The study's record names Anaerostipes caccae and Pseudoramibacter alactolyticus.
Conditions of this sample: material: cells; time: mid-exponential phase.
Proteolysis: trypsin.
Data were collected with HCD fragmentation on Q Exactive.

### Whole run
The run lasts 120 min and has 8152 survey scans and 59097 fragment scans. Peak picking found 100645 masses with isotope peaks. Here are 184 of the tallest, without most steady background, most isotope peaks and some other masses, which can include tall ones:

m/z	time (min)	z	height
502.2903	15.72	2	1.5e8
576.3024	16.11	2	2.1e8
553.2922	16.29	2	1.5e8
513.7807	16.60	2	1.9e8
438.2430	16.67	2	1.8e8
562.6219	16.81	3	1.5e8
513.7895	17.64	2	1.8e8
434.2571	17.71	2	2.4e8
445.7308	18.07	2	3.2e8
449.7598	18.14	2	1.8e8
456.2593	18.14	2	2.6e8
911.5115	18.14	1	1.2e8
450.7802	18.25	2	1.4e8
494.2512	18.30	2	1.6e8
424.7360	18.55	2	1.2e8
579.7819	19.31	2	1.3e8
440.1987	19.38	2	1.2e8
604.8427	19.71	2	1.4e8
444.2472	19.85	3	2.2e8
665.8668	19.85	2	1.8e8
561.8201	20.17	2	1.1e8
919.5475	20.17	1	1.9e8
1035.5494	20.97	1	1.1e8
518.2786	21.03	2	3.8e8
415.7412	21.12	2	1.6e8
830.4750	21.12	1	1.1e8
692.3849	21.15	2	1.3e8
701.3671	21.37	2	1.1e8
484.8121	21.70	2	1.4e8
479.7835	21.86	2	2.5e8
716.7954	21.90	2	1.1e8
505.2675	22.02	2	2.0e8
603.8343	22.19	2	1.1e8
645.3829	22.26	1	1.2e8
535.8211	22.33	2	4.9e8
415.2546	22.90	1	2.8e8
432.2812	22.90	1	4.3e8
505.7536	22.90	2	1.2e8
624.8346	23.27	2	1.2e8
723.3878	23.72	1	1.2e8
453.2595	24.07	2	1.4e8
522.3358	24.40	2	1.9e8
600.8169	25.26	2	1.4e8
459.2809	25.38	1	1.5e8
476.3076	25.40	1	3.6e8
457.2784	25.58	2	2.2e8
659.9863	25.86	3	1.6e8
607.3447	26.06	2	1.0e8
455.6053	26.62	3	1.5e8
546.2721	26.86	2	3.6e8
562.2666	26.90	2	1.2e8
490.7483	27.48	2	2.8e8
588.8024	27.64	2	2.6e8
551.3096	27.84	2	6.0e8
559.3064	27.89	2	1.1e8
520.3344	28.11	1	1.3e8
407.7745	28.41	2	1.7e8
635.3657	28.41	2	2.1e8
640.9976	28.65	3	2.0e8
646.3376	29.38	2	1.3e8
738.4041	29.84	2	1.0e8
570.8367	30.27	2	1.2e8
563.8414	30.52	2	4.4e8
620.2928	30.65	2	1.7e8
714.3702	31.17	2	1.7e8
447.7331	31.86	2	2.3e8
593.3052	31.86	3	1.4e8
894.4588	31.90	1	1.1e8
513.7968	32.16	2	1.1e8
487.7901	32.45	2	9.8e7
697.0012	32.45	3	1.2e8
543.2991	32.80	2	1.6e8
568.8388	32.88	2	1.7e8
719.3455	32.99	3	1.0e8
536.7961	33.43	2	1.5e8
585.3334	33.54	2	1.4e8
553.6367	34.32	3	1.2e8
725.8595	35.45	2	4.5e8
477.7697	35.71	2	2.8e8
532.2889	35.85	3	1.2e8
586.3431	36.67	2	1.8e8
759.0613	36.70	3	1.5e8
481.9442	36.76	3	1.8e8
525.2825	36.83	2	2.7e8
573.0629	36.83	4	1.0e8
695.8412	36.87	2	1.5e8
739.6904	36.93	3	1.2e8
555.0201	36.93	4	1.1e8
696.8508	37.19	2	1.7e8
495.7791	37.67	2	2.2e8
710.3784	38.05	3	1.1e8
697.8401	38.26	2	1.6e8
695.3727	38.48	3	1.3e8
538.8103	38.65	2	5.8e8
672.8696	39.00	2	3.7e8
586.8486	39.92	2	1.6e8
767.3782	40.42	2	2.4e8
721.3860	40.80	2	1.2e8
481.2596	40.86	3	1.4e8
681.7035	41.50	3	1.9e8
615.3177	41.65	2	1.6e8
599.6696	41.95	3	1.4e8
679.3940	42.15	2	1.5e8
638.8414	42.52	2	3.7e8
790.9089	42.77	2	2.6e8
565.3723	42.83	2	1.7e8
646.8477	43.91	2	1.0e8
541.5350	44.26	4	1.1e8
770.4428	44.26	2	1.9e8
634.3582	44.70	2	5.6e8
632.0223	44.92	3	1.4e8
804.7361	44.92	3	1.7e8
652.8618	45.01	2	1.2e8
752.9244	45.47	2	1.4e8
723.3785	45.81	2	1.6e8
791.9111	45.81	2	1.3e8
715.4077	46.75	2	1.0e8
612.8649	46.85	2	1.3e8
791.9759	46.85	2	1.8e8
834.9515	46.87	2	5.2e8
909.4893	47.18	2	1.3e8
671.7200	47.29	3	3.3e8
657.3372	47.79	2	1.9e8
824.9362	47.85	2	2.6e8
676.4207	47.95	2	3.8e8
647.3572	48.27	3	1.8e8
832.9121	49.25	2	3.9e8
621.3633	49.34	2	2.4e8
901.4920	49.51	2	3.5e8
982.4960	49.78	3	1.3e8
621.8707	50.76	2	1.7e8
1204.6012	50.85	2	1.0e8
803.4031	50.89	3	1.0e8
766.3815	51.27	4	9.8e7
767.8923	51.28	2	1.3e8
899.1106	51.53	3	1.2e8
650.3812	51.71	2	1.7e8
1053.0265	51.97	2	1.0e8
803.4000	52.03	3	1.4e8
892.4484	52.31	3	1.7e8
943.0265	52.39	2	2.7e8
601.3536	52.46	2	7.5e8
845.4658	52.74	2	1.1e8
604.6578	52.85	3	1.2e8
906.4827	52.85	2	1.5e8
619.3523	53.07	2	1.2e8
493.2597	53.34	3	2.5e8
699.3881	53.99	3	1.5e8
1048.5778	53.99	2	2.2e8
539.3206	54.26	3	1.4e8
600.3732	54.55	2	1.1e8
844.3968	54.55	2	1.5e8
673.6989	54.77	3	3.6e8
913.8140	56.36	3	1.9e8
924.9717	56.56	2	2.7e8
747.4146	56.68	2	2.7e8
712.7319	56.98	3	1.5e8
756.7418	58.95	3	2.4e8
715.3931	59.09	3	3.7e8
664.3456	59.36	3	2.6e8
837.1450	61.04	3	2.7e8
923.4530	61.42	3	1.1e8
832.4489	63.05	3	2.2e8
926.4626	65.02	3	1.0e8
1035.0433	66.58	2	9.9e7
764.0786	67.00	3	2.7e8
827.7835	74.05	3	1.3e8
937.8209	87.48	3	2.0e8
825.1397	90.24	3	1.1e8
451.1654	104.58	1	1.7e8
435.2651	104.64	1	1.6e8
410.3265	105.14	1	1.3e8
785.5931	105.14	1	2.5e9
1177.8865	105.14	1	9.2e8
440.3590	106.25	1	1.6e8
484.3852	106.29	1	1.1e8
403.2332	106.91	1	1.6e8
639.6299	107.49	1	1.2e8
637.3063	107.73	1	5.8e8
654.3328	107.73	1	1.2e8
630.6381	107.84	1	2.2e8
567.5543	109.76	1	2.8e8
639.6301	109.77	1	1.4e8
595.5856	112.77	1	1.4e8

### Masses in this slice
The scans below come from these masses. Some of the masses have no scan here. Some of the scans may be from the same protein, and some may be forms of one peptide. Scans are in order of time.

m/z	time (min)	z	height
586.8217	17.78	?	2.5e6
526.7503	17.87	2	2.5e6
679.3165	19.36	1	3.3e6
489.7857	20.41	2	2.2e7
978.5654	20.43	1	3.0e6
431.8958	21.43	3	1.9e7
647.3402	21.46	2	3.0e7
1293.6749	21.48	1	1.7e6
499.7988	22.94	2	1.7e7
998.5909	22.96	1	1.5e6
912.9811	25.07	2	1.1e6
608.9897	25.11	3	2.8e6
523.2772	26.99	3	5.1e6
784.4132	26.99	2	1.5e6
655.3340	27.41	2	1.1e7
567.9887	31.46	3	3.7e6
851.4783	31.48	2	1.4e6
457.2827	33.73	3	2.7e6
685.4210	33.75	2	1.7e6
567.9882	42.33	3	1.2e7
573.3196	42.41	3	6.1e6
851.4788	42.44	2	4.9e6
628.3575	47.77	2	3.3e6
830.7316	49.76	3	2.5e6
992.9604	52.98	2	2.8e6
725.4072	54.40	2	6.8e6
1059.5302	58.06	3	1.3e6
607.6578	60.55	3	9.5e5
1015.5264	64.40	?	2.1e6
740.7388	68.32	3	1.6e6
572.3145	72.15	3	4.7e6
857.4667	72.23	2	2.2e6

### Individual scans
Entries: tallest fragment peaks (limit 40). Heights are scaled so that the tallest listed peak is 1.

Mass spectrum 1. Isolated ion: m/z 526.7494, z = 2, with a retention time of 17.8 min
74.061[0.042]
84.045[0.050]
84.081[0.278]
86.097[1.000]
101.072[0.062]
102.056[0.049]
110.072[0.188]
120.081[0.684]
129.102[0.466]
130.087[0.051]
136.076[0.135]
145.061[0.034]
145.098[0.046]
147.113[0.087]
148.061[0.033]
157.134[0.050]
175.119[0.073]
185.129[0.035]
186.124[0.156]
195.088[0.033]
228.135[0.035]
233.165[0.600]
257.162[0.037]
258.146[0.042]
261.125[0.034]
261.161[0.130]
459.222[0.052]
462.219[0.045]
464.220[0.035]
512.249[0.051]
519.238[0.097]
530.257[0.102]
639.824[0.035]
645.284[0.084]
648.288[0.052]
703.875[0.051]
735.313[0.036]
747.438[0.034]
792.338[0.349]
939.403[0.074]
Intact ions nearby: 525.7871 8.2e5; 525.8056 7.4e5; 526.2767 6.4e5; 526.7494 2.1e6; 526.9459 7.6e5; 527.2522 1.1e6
Peak labels: y1 = 148.061; y4 = 462.219; y5 = 519.238; y6 = 648.288; y7 = 735.313; y8 = 792.338; y9 = 939.403; b2 = 261.161; a2 = 233.165; GS internal = 145.061; GK internal = 186.124; GKA internal = 257.162; Imm-E-H2O = 84.045; Imm-K-NH3 = 84.081; Imm-L/I = 86.097; Imm-E = 102.056; Imm-F = 120.081
Candidates, best first:
1. LFGSEGKADE (almost certain, 99%)
Protein: Fructose-1,6-bisphosphate aldolase, class II (fba, B0MEJ1, Anaerostipes caccae)

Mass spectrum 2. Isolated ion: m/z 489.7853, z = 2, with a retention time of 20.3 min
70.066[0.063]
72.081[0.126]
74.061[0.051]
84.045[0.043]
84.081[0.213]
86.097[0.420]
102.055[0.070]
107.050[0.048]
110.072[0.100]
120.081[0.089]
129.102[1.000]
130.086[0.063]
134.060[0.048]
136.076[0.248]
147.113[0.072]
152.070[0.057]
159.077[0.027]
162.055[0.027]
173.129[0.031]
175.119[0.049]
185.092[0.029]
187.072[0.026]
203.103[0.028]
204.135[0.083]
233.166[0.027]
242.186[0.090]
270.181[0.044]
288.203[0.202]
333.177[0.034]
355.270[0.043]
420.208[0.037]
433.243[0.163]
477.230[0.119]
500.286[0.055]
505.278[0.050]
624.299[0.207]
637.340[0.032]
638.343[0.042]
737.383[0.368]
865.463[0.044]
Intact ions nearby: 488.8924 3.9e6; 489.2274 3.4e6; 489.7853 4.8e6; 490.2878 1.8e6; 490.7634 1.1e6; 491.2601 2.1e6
Peak labels: y1 = 147.113; y2 = 204.135; y3 = 333.177; y4 = 420.208; y5 = 477.230; y6 = 624.299; y7 = 737.383; y8²⁺ = 433.243; b2 = 242.186; b3 = 355.270; y1-H2O = 129.102; y1-NH3 = 130.086; EG-CO internal = 159.077; EG internal = 187.072; Imm-E-H2O = 84.045; Imm-K-NH3 = 84.081; Imm-L/I = 86.097; Imm-E = 102.055; Imm-F = 120.081
Candidates, best first:
1. IKLFGSEGK (almost certain, 99%)
Protein: Fructose-1,6-bisphosphate aldolase, class II (fba, B0MEJ1, Anaerostipes caccae)

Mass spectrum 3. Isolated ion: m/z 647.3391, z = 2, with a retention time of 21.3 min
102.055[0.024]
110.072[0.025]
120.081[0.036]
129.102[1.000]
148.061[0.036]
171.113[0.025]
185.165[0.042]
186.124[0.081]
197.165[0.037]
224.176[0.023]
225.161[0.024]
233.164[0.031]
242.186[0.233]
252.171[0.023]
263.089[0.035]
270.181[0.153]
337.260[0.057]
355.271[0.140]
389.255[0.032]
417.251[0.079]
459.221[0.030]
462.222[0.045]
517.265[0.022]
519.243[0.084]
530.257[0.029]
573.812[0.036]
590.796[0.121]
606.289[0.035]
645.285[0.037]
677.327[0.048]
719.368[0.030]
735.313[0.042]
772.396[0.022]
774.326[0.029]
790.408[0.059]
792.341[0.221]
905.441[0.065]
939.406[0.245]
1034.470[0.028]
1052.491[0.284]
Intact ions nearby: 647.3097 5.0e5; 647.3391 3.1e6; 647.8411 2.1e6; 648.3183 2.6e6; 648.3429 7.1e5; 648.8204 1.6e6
Against scan 1, this peptide measures about 241.18 Da heavier. The peaks in common include scan 1's y1, y4, y5, y7, y8 and y9.
Peak labels: y1 = 148.061; y2 = 263.089; y4 = 462.222; y5 = 519.243; y7 = 735.313; y8 = 792.341; y9 = 939.406; y10 = 1052.491; y11²⁺ = 590.796; b2 = 242.186; b3 = 355.271; b11²⁺ = 573.812; y8-H2O = 774.326; b2-H2O = 224.176; b2-NH3 = 225.161; b3-H2O = 337.260; GK internal = 186.124; KLF internal = 389.255; Imm-E = 102.055; Imm-F = 120.081
Candidates, best first:
1. IKLFGSEGKADE (almost certain, 99%)
Protein: Fructose-1,6-bisphosphate aldolase, class II (fba, B0MEJ1, Anaerostipes caccae)

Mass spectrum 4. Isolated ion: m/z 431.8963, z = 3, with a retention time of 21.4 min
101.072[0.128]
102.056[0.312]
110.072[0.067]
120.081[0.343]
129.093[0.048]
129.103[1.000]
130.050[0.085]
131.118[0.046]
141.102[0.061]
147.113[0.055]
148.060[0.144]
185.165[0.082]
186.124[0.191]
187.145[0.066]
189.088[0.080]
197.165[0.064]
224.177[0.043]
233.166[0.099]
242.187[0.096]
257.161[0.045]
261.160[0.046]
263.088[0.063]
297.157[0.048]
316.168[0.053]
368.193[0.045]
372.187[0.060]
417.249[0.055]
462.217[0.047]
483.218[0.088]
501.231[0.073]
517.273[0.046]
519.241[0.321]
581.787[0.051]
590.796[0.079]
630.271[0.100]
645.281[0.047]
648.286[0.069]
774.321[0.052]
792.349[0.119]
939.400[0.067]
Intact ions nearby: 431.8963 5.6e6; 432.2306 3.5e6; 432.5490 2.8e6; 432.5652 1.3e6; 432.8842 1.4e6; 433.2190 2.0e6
Same neutral mass as scan 3, at another charge and at about the same time. Shared peaks include that scan's b2, y1, y2, y4, y5, y9 and y11²⁺.
Peak labels: y1 = 148.060; y2 = 263.088; y4 = 462.217; y5 = 519.241; y6 = 648.286; y9 = 939.400; y11²⁺ = 590.796; b2 = 242.187; y1-H2O = 130.050; y5-H2O = 501.231; y6-H2O = 630.271; y8-H2O = 774.321; y11-H2O²⁺ = 581.787; b2-H2O = 224.177; GKA internal = 257.161; GKAD internal = 372.187; Imm-E = 102.056; Imm-F = 120.081
Candidates, best first:
1. IKLFGSEGKADE (almost certain, 99%)
Protein: Fructose-1,6-bisphosphate aldolase, class II (fba, B0MEJ1, Anaerostipes caccae)

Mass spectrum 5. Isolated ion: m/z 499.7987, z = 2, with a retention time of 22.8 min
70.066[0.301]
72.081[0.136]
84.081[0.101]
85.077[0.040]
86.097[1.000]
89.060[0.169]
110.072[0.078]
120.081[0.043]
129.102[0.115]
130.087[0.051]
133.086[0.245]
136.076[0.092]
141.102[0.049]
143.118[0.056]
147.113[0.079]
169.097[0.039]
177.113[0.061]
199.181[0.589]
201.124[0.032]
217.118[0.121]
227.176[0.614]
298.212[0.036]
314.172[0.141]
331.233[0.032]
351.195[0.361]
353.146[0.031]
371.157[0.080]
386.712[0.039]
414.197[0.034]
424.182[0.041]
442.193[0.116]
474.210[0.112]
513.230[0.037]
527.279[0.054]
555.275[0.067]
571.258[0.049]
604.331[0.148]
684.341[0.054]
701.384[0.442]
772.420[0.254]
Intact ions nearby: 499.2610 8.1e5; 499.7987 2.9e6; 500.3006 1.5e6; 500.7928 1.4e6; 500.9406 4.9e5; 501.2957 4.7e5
Peak labels: y1 = 147.113; y3 = 331.233; y6 = 604.331; y7 = 701.384; y7²⁺ = 351.195; y8 = 772.420; y8²⁺ = 386.712; b2 = 227.176; b3 = 298.212; y1-H2O = 129.102; y1-NH3 = 130.087; a2 = 199.181; AP-CO internal = 141.102; AP internal = 169.097; PGTD internal = 371.157; PGTDA internal = 442.193; PGTDAI internal = 555.275; Imm-P = 70.066; Imm-K-NH3 = 84.081; Imm-L/I = 86.097
Candidates, best first:
1. LLAPGTDAIK (almost certain, 99%)
Protein: Fructose-1,6-bisphosphate aldolase, class II (fba, B0MEJ1, Anaerostipes caccae)

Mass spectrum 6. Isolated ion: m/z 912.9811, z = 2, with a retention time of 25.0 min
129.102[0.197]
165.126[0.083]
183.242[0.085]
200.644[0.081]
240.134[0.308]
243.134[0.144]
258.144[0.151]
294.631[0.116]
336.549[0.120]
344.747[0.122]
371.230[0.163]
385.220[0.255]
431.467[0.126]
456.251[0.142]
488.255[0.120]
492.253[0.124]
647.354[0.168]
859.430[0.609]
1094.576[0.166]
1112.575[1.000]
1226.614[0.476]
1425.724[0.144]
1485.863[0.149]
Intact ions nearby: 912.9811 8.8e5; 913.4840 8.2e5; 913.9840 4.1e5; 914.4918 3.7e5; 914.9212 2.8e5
Peak labels: y3 = 385.220; y5 = 647.354; y7 = 859.430; y10 = 1112.575; y11 = 1226.614; b2 = 258.144; b3 = 371.230; y1-H2O = 129.102; y10-H2O = 1094.576; b2-H2O = 240.134; IE internal = 243.134
Candidates, best first:
1. EKIEVNPGVPDYVHTK (highly likely, 90%)
Protein: Stage 0 sporulation protein A homolog (ANACAC_01255, B0MCG4, Anaerostipes caccae)

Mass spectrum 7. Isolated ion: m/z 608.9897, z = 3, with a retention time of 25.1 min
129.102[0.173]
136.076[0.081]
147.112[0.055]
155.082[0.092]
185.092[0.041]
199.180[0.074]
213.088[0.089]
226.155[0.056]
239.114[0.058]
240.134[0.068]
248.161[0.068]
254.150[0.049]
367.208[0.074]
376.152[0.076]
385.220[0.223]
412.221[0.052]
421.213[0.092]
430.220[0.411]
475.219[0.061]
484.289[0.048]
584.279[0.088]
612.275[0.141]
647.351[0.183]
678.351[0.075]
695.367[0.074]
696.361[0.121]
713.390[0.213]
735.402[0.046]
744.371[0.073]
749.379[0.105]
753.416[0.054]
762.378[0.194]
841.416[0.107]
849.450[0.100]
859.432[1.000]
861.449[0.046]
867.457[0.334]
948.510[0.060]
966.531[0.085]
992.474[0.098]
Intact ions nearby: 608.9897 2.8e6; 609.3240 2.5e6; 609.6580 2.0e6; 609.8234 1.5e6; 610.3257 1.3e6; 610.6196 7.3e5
Same neutral mass as scan 6, at another charge and at about the same time. The peaks in common include scan 6's y3, y5 and y7.
Peak labels: y1 = 147.112; y2 = 248.161; y3 = 385.220; y4 = 484.289; y5 = 647.351; y6 = 762.378; y7 = 859.432; y7²⁺ = 430.220; b6 = 713.390; b8 = 867.457; b9 = 966.531; y1-H2O = 129.102; y3-H2O = 367.208; y6-H2O = 744.371; y7-H2O = 841.416; y7-H2O²⁺ = 421.213; b2-H2O = 240.134; b6-H2O = 695.367; b6-NH3 = 696.361; b8-H2O = 849.450; b9-H2O = 948.510; PG internal = 155.082; PD-CO internal = 185.092; PD internal = 213.088; HT internal = 239.114; PGV internal = 254.150; PDY internal = 376.152; VPDY internal = 475.219; PDYVH internal = 612.275; Imm-Y = 136.076
Candidates, best first:
1. EKIEVNPGVPDYVHTK (almost certain, 99%)
Protein: Stage 0 sporulation protein A homolog (ANACAC_01255, B0MCG4, Anaerostipes caccae)

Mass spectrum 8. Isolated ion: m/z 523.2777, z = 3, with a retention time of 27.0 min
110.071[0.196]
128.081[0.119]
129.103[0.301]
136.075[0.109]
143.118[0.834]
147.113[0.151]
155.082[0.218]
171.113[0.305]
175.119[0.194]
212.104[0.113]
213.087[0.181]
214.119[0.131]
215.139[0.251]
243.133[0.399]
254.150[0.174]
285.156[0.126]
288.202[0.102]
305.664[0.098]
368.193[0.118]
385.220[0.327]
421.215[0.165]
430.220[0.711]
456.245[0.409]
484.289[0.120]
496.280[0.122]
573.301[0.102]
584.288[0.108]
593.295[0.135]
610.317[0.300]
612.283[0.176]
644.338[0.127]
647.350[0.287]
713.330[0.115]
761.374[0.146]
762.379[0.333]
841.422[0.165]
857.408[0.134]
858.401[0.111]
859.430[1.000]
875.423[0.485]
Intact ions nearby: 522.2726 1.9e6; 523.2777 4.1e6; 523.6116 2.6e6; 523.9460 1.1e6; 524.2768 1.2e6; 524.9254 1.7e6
Compared with scan 7, this peptide measures about 257.14 Da lighter. The peaks in common include that scan's y1, y3, y4, y5, y6, y7 and y7²⁺. Moved by the same mass: scan 7's b6 to 456.245 (b4 here), b8 to 610.317 (b6 here).
Peak labels: y1 = 147.113; y3 = 385.220; y4 = 484.289; y5 = 647.350; y6 = 762.379; y7 = 859.430; y7²⁺ = 430.220; b2 = 243.133; b4 = 456.245; b6 = 610.317; y1-H2O = 129.103; y3-NH3 = 368.193; y7-H2O = 841.422; y7-H2O²⁺ = 421.215; b6-NH3 = 593.295; a2 = 215.139; PG internal = 155.082; NP internal = 212.104; PD internal = 213.087; VN internal = 214.119; PGV internal = 254.150; PDYVHT internal = 713.330; Imm-H = 110.071; Imm-Y = 136.075
Candidates, best first:
1. IEVNPGVPDYVHTK (almost certain, 99%)
Protein: Stage 0 sporulation protein A homolog (ANACAC_01255, B0MCG4, Anaerostipes caccae)

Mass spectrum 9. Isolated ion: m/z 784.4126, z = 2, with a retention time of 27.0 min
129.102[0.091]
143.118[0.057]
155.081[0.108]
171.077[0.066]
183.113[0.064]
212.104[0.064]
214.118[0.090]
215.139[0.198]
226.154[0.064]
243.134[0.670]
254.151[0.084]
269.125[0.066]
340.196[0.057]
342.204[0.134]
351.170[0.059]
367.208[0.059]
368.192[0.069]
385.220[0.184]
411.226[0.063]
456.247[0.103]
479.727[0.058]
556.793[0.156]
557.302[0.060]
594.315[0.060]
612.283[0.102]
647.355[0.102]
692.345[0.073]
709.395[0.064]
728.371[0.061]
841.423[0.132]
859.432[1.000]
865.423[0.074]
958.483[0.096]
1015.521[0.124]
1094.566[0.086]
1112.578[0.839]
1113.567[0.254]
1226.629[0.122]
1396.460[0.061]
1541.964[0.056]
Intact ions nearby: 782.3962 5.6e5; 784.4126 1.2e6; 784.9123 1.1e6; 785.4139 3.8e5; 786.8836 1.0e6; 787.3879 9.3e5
Same neutral mass as scan 8, at another charge and at about the same time. Recurring here: scan 8's b2, b4, y3, y5 and y7.
Peak labels: y3 = 385.220; y5 = 647.355; y7 = 859.432; y9 = 1015.521; y10 = 1112.578; y10²⁺ = 556.793; y11 = 1226.629; b2 = 243.134; b3 = 342.204; b4 = 456.247; b7 = 709.395; y1-H2O = 129.102; y3-H2O = 367.208; y3-NH3 = 368.192; y7-H2O = 841.423; y10-H2O = 1094.566; a2 = 215.139; PG internal = 155.081; NP internal = 212.104; VN internal = 214.118; PGV internal = 254.151; NPG internal = 269.125; PDYVH internal = 612.283
Candidates, best first:
1. IEVNPGVPDYVHTK (almost certain, 99%)
Protein: Stage 0 sporulation protein A homolog (ANACAC_01255, B0MCG4, Anaerostipes caccae)

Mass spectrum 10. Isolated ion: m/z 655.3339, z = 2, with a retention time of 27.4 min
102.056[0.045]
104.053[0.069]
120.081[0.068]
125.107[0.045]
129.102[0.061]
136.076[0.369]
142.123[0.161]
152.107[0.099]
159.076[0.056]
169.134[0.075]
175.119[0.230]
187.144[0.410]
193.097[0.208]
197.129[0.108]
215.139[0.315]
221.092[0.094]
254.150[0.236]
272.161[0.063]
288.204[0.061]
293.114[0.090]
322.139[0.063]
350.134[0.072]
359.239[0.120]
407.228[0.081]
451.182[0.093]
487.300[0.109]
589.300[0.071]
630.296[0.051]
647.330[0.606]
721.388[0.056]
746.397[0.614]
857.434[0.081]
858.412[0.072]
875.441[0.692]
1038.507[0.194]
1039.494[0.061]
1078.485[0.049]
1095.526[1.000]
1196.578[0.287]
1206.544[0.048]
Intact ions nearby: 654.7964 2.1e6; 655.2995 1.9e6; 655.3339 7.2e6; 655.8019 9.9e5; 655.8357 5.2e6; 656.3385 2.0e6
Peak labels: y1 = 175.119; y2 = 288.204; y3 = 359.239; y4 = 487.300; y5 = 647.330; y6 = 746.397; y7 = 875.441; y8 = 1038.507; y9 = 1095.526; y10 = 1196.578; b2 = 215.139; b3 = 272.161; y7-H2O = 857.434; y7-NH3 = 858.412; b2-H2O = 197.129; b3-H2O = 254.150; a2 = 187.144; TG internal = 159.076; GY-CO internal = 193.097; GY internal = 221.092; YE internal = 293.114; TGY internal = 322.139; GYE internal = 350.134; TGYE internal = 451.182; Imm-E = 102.056; Imm-Y = 136.076
Candidates, best first:
1. LTGYEVC[+57.0215]QAIR (almost certain, 99%)
Protein: Stage 0 sporulation protein A homolog (ANACAC_01255, B0MCG4, Anaerostipes caccae)

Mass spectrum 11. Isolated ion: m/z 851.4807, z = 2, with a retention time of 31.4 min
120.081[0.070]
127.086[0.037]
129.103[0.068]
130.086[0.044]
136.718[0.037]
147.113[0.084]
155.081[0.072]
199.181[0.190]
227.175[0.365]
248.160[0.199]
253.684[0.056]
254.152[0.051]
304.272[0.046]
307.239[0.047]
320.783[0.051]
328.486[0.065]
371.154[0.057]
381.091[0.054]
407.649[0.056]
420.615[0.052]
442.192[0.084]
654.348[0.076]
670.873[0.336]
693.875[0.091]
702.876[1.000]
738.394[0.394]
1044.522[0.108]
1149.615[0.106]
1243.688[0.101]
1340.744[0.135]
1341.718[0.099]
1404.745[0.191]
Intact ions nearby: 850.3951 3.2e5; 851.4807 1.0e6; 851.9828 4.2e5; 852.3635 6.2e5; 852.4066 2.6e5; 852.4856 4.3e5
Against scan 5, this peptide measures about 703.36 Da heavier. Shared peaks include scan 5's b2 and y1. Moved by the same mass, divided by the ion's charge: scan 5's y7 to 1404.745 (y13 here), y7²⁺ to 702.876 (y13²⁺ here), y8²⁺ to 738.394 (y14²⁺ here).
Peak labels: y1 = 147.113; y2 = 248.160; y10 = 1149.615; y12²⁺ = 654.348; y13 = 1404.745; y13²⁺ = 702.876; y14²⁺ = 738.394; b2 = 227.175; b13 = 1341.718; y1-H2O = 129.103; y1-NH3 = 130.086; y12-CH4SO = 1243.688; y13-CH4SO = 1340.744; y13-CH4SO²⁺ = 670.873; y13-H2O²⁺ = 693.875; a2 = 199.181; PG-CO internal = 127.086; PG internal = 155.081; PGTD internal = 371.154; PGTDA internal = 442.192
Candidates, best first:
1. LLAPGTDAIKDM[+15.9949]VITK (highly likely, 90%)
Protein: Fructose-1,6-bisphosphate aldolase, class II (fba, B0MEJ1, Anaerostipes caccae)

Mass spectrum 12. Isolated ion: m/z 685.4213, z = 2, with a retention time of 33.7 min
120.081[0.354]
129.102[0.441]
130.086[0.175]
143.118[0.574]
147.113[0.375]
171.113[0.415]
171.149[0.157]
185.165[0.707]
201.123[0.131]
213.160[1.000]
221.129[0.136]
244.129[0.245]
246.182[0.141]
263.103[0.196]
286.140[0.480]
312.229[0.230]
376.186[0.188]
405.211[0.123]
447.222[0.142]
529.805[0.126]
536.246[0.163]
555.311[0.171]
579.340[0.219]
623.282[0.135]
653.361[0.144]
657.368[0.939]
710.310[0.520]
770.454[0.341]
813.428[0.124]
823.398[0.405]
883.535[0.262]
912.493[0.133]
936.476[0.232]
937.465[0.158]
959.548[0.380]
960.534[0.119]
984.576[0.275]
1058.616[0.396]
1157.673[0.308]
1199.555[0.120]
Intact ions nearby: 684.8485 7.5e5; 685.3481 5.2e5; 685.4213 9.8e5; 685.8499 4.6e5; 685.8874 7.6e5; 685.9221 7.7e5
Peak labels: y1 = 147.113; y2 = 246.182; y8 = 959.548; y9 = 1058.616; y9²⁺ = 529.805; y10 = 1157.673; y10²⁺ = 579.340; b2 = 213.160; b3 = 312.229; y1-H2O = 129.102; y1-NH3 = 130.086; a2 = 185.165
Candidates, best first:
1. VLVVDDEKLIVK (highly likely, 90%)
Protein: Stage 0 sporulation protein A homolog (ANACAC_01255, B0MCG4, Anaerostipes caccae)
Another precursor seems to contribute: AVDFLISSC[+57.0215]QTK [z=2] - b2 = 171.113; b3 = 286.140; y4 = 536.246; y5 = 623.282; y6 = 710.310; y7 = 823.398; y8 = 936.476

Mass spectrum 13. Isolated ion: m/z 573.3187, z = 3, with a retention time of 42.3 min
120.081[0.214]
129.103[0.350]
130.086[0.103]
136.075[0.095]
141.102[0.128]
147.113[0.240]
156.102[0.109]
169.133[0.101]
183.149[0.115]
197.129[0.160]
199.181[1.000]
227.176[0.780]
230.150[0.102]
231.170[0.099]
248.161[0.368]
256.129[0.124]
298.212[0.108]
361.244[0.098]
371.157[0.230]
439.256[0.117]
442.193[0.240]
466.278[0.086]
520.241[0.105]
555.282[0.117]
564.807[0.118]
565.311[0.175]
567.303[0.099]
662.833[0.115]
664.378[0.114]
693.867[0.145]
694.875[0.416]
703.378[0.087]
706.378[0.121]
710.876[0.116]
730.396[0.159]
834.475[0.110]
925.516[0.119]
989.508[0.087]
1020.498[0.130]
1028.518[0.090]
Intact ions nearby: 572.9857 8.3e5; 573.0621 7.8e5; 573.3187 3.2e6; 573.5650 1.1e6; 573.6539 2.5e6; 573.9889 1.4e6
Peak labels: y1 = 147.113; y2 = 248.161; y3 = 361.244; y13²⁺ = 710.876; b2 = 227.176; b3 = 298.212; y1-H2O = 129.103; y1-NH3 = 130.086; y2-H2O = 230.150; a2 = 199.181
Candidates, best first:
1. LLAP[+15.9949]GTDAIKDM[+15.9949]VITK (less likely, 35%)
Protein: Fructose-1,6-bisphosphate aldolase, class II (fba, B0MEJ1, Anaerostipes caccae), if the peptide is right

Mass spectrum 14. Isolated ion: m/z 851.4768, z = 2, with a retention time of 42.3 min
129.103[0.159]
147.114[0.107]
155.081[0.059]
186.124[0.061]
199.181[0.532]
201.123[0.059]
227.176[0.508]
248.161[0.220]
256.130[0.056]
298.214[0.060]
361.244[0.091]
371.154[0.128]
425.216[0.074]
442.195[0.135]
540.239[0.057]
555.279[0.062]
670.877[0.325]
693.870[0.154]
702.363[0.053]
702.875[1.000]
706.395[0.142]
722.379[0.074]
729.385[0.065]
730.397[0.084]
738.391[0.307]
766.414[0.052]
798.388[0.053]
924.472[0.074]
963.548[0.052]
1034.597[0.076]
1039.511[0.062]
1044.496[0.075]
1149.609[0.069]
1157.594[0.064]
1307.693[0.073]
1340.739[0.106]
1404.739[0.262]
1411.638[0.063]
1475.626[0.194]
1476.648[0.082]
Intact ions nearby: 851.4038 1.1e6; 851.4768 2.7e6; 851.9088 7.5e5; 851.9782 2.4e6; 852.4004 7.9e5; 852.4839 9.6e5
The same precursor as scan 11, but 11 min later. Recurring here: that scan's b2, y1, y2, y10, y13, y13²⁺ and y14²⁺.
Peak labels: y1 = 147.114; y2 = 248.161; y3 = 361.244; y6 = 722.379; y8 = 963.548; y9 = 1034.597; y10 = 1149.609; y12 = 1307.693; y13 = 1404.739; y13²⁺ = 702.875; y14²⁺ = 738.391; b2 = 227.176; b3 = 298.214; y1-H2O = 129.103; y13-CH4SO = 1340.739; y13-CH4SO²⁺ = 670.877; y13-H2O²⁺ = 693.870; y14-CH4SO²⁺ = 706.395; y14-H2O²⁺ = 729.385; a2 = 199.181; PG internal = 155.081; PGT internal = 256.130; PGTD internal = 371.154; PGTDA internal = 442.195; PGTDAI internal = 555.279
Candidates, best first:
1. LLAPGTDAIKDM[+15.9949]VITK (almost certain, 99%)
Protein: Fructose-1,6-bisphosphate aldolase, class II (fba, B0MEJ1, Anaerostipes caccae)
Another precursor seems to contribute: LISSDM[+15.9949]DGTLLDSYR [z=2] - y3 = 425.216; y4 = 540.239; y6 = 766.414; y9 = 1039.511; y13 = 1475.626

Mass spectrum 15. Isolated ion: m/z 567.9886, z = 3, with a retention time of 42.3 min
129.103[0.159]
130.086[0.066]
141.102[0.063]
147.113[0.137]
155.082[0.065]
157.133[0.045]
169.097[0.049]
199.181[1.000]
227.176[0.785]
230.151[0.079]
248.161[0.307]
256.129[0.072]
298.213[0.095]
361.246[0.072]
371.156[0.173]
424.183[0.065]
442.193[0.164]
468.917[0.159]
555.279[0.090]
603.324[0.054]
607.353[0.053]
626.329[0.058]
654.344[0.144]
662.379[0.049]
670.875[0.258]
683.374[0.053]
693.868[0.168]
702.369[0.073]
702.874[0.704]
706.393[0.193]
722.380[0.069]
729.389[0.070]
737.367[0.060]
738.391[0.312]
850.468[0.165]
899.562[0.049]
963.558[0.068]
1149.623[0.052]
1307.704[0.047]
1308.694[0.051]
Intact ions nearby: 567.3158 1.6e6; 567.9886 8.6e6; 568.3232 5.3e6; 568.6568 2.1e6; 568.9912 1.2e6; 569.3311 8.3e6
The same neutral mass as scan 11, at another charge, but 11 min later. Shared peaks include that scan's b2, y1, y2, y10, y12²⁺, y13²⁺ and y14²⁺.
Peak labels: y1 = 147.113; y2 = 248.161; y3 = 361.246; y5 = 607.353; y6 = 722.380; y7 = 850.468; y8 = 963.558; y10 = 1149.623; y12 = 1307.704; y12²⁺ = 654.344; y13²⁺ = 702.874; y13³⁺ = 468.917; y14²⁺ = 738.391; b2 = 227.176; b3 = 298.213; y1-H2O = 129.103; y1-NH3 = 130.086; y2-H2O = 230.151; y8-CH4SO = 899.562; y13-CH4SO²⁺ = 670.875; y13-H2O²⁺ = 693.868; y14-CH4SO²⁺ = 706.393; y14-H2O²⁺ = 729.389; a2 = 199.181; AP-CO internal = 141.102; PG internal = 155.082; AP internal = 169.097; PGT internal = 256.129; PGTD internal = 371.156; PGTDA internal = 442.193; PGTDAI internal = 555.279
Candidates, best first:
1. LLAPGTDAIKDM[+15.9949]VITK (almost certain, 99%)
Protein: Fructose-1,6-bisphosphate aldolase, class II (fba, B0MEJ1, Anaerostipes caccae)

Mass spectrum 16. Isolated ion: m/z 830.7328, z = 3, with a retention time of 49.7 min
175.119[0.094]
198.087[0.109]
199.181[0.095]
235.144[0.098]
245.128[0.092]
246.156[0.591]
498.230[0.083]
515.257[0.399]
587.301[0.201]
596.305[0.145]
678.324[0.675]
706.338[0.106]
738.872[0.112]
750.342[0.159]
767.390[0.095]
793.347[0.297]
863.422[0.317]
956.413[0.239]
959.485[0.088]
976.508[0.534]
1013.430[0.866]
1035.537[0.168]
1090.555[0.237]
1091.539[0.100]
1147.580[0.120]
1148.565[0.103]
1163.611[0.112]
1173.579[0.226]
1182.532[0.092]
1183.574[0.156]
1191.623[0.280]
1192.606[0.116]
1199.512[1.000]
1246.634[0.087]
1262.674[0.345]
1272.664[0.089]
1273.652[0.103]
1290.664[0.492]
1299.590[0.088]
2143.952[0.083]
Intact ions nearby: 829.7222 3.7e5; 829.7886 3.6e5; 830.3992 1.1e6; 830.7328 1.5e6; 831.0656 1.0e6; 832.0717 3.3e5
Peak labels: y1 = 175.119; y2 = 246.156; y5 = 515.257; y6 = 678.324; y7 = 793.347; y8 = 956.413; y9 = 1013.430; y10 = 1199.512; b6 = 750.342; b7 = 863.422; b8 = 976.508; b9 = 1090.555; b10²⁺ = 596.305; b11 = 1290.664; b12²⁺ = 738.872; b13²⁺ = 767.390; y5-NH3 = 498.230; b2-H2O = 245.128; b8-NH3 = 959.485; b10-H2O = 1173.579; b10-H2O²⁺ = 587.301; b11-H2O = 1272.664; b11-NH3 = 1273.652; a2 = 235.144; a11 = 1262.674
Candidates, best first:
1. VYSREDLLNTVWGYDYPGDAR via the M+1 peak (almost certain, 99%)
Protein: Stage 0 sporulation protein A homolog (ANACAC_01255, B0MCG4, Anaerostipes caccae)

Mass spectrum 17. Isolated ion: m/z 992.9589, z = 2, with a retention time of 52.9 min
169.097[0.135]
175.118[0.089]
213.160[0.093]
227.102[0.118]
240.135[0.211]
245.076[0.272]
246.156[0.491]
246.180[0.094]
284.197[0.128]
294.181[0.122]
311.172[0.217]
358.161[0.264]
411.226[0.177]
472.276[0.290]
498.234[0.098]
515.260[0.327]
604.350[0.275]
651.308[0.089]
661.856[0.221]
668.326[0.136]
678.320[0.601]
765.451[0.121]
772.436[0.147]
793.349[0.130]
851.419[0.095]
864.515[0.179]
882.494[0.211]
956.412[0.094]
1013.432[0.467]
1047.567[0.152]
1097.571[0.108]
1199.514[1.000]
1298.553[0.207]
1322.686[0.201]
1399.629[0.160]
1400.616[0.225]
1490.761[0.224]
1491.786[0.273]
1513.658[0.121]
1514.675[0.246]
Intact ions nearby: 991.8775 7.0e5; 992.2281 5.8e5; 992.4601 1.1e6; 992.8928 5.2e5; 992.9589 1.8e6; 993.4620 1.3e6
Peak labels: y1 = 175.118; y2 = 246.156; y5 = 515.260; y6 = 678.320; y7 = 793.349; y8 = 956.412; y9 = 1013.432; y10 = 1199.514; y12 = 1399.629; y13 = 1513.658; b2 = 245.076; b3 = 358.161; y5-NH3 = 498.234; b6-H2O = 668.326
Candidates, best first:
1. EDLLNTVWGYDYPGDAR via the M+1 peak (almost certain, 99%)
Protein: Stage 0 sporulation protein A homolog (ANACAC_01255, B0MCG4, Anaerostipes caccae)

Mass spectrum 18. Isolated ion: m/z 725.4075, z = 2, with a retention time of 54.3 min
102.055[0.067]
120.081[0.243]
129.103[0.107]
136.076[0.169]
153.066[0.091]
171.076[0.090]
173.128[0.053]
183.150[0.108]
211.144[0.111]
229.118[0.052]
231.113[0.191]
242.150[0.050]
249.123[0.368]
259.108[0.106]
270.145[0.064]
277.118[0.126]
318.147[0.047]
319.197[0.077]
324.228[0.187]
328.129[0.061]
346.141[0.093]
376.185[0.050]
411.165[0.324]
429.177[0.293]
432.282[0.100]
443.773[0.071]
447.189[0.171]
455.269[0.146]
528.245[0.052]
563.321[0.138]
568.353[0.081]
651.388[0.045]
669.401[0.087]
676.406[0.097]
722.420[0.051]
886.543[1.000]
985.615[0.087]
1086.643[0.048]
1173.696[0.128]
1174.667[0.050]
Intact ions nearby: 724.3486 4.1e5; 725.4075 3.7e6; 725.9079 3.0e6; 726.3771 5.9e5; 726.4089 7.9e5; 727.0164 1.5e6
Peak labels: y3 = 319.197; y4 = 432.282; y5 = 563.321; y6 = 676.406; y8 = 886.543; y8²⁺ = 443.773; y9 = 985.615; y11 = 1173.696; b2 = 277.118; y1-H2O = 129.103; b2-H2O = 259.108; b3-H2O = 346.141; b4-H2O = 447.189; a1 = 102.055; a2 = 249.123; PI-CO internal = 183.150; PI internal = 211.144; PII internal = 324.228; PIIM internal = 455.269; PIIML internal = 568.353; PIIMLT internal = 669.401; Imm-F = 120.081
Candidates, best first:
1. EFSTVPIIMLTAK (almost certain, 99%)
Protein: Stage 0 sporulation protein A homolog (ANACAC_01255, B0MCG4, Anaerostipes caccae)

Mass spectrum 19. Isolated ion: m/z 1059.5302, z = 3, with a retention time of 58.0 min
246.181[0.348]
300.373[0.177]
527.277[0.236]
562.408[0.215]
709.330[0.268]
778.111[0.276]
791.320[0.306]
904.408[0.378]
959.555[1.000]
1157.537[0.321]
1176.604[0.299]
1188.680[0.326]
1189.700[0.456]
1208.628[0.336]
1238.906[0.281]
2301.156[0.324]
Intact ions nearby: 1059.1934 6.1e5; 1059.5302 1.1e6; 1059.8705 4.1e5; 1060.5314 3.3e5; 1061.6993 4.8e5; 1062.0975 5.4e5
Peak labels: y2 = 246.181; y8 = 959.555; b7 = 791.320; b8 = 904.408
Candidates, best first:
1. GDDM[+15.9949]DKILGLEYGADDYVTKPFNILEVK via the M+2 peak (about even, 60%)
Protein: Stage 0 sporulation protein A homolog (ANACAC_01255, B0MCG4, Anaerostipes caccae), if the peptide is right

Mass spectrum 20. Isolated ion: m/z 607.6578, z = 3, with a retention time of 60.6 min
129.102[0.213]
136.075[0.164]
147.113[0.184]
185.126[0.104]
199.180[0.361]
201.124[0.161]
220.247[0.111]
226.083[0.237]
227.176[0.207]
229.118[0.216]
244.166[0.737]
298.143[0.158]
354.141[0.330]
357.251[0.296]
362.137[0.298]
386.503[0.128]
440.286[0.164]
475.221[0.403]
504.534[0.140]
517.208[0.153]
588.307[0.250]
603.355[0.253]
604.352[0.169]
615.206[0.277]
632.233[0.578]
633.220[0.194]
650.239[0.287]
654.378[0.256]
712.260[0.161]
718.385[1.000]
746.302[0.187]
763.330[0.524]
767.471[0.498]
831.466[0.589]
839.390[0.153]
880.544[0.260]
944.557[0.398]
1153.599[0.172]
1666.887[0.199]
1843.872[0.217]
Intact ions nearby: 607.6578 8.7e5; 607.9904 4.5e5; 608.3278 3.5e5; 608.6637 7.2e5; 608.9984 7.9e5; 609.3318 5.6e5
Peak labels: y1 = 147.113; y2 = 244.166; y3 = 357.251; y5 = 603.355; y6 = 718.385; y7 = 831.466; y8 = 944.557; b5 = 650.239; b6 = 763.330; y1-H2O = 129.102; y4-CH4SO = 440.286; y7-CH4SO = 767.471; b2-H2O = 226.083; b3-H2O = 354.141; b4-H2O = 517.208; b5-H2O = 632.233; b5-NH3 = 633.220; b6-NH3 = 746.302; II-CO internal = 199.180; DI-CO internal = 201.124; II internal = 227.176; DI internal = 229.118; DVM[+15.9949] internal = 362.137; LDVM[+15.9949] internal = 475.221; Imm-Y = 136.075
Candidates, best first:
1. ENQYDIILLDVM[+15.9949]LPK via the M+1 peak (almost certain, 99%)
Protein: Stage 0 sporulation protein A homolog (ANACAC_01255, B0MCG4, Anaerostipes caccae)

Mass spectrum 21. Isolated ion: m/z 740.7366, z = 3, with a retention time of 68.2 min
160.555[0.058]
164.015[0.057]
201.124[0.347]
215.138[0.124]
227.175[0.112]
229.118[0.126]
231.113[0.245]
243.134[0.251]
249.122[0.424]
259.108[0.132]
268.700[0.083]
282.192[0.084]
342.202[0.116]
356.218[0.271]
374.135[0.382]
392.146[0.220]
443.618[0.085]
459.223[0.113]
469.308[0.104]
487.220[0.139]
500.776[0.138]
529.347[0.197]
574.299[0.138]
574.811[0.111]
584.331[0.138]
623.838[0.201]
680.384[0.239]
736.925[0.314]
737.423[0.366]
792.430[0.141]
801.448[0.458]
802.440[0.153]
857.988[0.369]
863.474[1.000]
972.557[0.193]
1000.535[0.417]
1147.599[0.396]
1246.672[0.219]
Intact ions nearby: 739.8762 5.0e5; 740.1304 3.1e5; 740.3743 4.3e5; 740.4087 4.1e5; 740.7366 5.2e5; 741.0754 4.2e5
Peak labels: y7 = 863.474; y8 = 1000.535; y8²⁺ = 500.776; y9 = 1147.599; y9²⁺ = 574.299; y10 = 1246.672; y10²⁺ = 623.838; y11²⁺ = 680.384; y12²⁺ = 736.925; y13²⁺ = 801.448; y14²⁺ = 857.988; b3 = 392.146; y13-H2O²⁺ = 792.430; b2-H2O = 259.108; b3-H2O = 374.135; b4-H2O = 487.220; a2 = 249.122; DL-CO internal = 201.124; LE-CO internal = 215.138; LL internal = 227.175; DL internal = 229.118; LE internal = 243.134; DLL internal = 342.202; LLE internal = 356.218; y12²⁺ isotope = 737.423
Candidates, best first:
1. EFDLLELLVFHPNKVYSR via the M+1 peak (almost certain, 99%)
Protein: Stage 0 sporulation protein A homolog (ANACAC_01255, B0MCG4, Anaerostipes caccae)

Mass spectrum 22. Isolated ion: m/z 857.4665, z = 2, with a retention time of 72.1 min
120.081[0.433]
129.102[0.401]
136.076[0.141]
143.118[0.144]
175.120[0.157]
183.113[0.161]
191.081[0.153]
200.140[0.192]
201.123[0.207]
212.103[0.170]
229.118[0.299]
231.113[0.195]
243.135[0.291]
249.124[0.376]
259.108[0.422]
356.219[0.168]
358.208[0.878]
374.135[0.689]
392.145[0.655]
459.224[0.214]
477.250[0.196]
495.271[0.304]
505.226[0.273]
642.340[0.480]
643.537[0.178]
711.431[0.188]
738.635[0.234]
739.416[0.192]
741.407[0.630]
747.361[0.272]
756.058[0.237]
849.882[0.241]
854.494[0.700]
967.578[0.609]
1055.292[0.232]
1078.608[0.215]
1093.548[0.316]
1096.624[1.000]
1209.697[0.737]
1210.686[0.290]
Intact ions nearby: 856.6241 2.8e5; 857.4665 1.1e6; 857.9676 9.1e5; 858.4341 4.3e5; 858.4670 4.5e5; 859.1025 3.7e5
Peak labels: y3 = 358.208; y4 = 495.271; y5 = 642.340; y6 = 741.407; y7 = 854.494; y8 = 967.578; y9 = 1096.624; y10 = 1209.697; b3 = 392.145; b4 = 505.226; b6 = 747.361; y1-H2O = 129.102; y9-H2O = 1078.608; b2-H2O = 259.108; b3-H2O = 374.135; a2 = 249.124; DL-CO internal = 201.123; PN internal = 212.103; DL internal = 229.118; LE internal = 243.135; LLE internal = 356.219; Imm-F = 120.081
Candidates, best first:
1. EFDLLELLVFHPNK (almost certain, 99%)
Protein: Stage 0 sporulation protein A homolog (ANACAC_01255, B0MCG4, Anaerostipes caccae)

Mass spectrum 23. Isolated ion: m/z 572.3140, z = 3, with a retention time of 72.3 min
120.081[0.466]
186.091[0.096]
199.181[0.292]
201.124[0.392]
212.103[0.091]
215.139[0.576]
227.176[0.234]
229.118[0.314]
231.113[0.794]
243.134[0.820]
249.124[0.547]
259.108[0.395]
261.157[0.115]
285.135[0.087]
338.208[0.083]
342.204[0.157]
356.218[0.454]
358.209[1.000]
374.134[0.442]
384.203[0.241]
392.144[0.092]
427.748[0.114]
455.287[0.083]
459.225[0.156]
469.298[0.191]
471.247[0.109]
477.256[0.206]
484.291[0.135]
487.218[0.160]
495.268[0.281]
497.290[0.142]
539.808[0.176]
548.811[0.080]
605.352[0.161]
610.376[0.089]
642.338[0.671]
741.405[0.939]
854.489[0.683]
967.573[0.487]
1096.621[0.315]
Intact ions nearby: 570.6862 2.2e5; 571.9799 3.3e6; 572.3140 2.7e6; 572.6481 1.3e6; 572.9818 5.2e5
Peak labels: y2 = 261.157; y3 = 358.209; y4 = 495.268; y5 = 642.338; y6 = 741.405; y7 = 854.489; y7²⁺ = 427.748; y8 = 967.573; y8²⁺ = 484.291; y9 = 1096.621; y9²⁺ = 548.811; y10²⁺ = 605.352; b3 = 392.144; y4-H2O = 477.256; y9-H2O²⁺ = 539.808; b2-H2O = 259.108; b3-H2O = 374.134; b4-H2O = 487.218; a2 = 249.124; LL-CO internal = 199.181; DL-CO internal = 201.124; PN internal = 212.103; LE-CO internal = 215.139; LL internal = 227.176; DL internal = 229.118; LE internal = 243.134; FH internal = 285.135; LLE-H2O internal = 338.208; DLL internal = 342.204; LLE internal = 356.218; VFH internal = 384.203; ELLV internal = 455.287; DLLE internal = 471.247; LVFH internal = 497.290; Imm-F = 120.081
Candidates, best first:
1. EFDLLELLVFHPNK via the M+1 peak (almost certain, 99%)
Protein: Stage 0 sporulation protein A homolog (ANACAC_01255, B0MCG4, Anaerostipes caccae)

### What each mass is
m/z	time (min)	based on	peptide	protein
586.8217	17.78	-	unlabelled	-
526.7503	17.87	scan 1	LFGSEGKADE	fba
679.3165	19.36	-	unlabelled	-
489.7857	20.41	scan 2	IKLFGSEGK	fba
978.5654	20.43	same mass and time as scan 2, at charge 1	IKLFGSEGK	fba
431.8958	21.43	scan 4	IKLFGSEGKADE	fba
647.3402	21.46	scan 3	IKLFGSEGKADE	fba
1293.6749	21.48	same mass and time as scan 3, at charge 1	IKLFGSEGKADE	fba
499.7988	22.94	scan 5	LLAPGTDAIK	fba
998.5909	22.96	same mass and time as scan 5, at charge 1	LLAPGTDAIK	fba
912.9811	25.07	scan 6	EKIEVNPGVPDYVHTK	Stage 0 sporulation protein A homolog (B0MCG4)
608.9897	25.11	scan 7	EKIEVNPGVPDYVHTK	Stage 0 sporulation protein A homolog (B0MCG4)
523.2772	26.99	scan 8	IEVNPGVPDYVHTK	Stage 0 sporulation protein A homolog (B0MCG4)
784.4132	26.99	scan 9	IEVNPGVPDYVHTK	Stage 0 sporulation protein A homolog (B0MCG4)
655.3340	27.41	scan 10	LTGYEVC[+57.0215]QAIR	Stage 0 sporulation protein A homolog (B0MCG4)
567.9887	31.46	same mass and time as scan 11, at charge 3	LLAPGTDAIKDM[+15.9949]VITK	fba
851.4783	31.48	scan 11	LLAPGTDAIKDM[+15.9949]VITK	fba
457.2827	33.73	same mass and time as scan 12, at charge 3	VLVVDDEKLIVK	Stage 0 sporulation protein A homolog (B0MCG4)
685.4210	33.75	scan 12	VLVVDDEKLIVK	Stage 0 sporulation protein A homolog (B0MCG4)
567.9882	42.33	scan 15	LLAPGTDAIKDM[+15.9949]VITK	fba
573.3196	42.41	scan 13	LLAP[+15.9949]GTDAIKDM[+15.9949]VITK (only a guess)	fba, if the peptide is right
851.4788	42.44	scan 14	LLAPGTDAIKDM[+15.9949]VITK	fba
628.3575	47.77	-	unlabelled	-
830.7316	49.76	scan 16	VYSREDLLNTVWGYDYPGDAR via the M+1 peak	Stage 0 sporulation protein A homolog (B0MCG4)
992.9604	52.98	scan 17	EDLLNTVWGYDYPGDAR via the M+1 peak	Stage 0 sporulation protein A homolog (B0MCG4)
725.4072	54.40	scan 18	EFSTVPIIMLTAK	Stage 0 sporulation protein A homolog (B0MCG4)
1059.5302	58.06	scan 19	GDDM[+15.9949]DKILGLEYGADDYVTKPFNILEVK via the M+2 peak (uncertain)	Stage 0 sporulation protein A homolog (B0MCG4), if the peptide is right
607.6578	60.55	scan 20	ENQYDIILLDVM[+15.9949]LPK via the M+1 peak	Stage 0 sporulation protein A homolog (B0MCG4)
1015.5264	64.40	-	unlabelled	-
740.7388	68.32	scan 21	EFDLLELLVFHPNKVYSR via the M+1 peak	Stage 0 sporulation protein A homolog (B0MCG4)
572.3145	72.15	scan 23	EFDLLELLVFHPNK via the M+1 peak	Stage 0 sporulation protein A homolog (B0MCG4)
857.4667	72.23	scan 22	EFDLLELLVFHPNK	Stage 0 sporulation protein A homolog (B0MCG4)

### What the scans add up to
- Scans 1, 2, 3, 4, 5, 11, 14 and 15: 5 peptides of Fructose-1,6-bisphosphate aldolase, class II (fba, B0MEJ1, Anaerostipes caccae). These scans cover residues 262-289 of its 289 residues. Scan 13 may belong here too.
- Scans 6, 7, 8, 9, 10, 12, 16, 17, 18, 20, 21, 22 and 23: 10 peptides of Stage 0 sporulation protein A homolog (ANACAC_01255, B0MCG4, Anaerostipes caccae). These scans cover residues 4-15, 43-81, 159-193 and 204-219 of its 228 residues. Scan 19 may belong here too.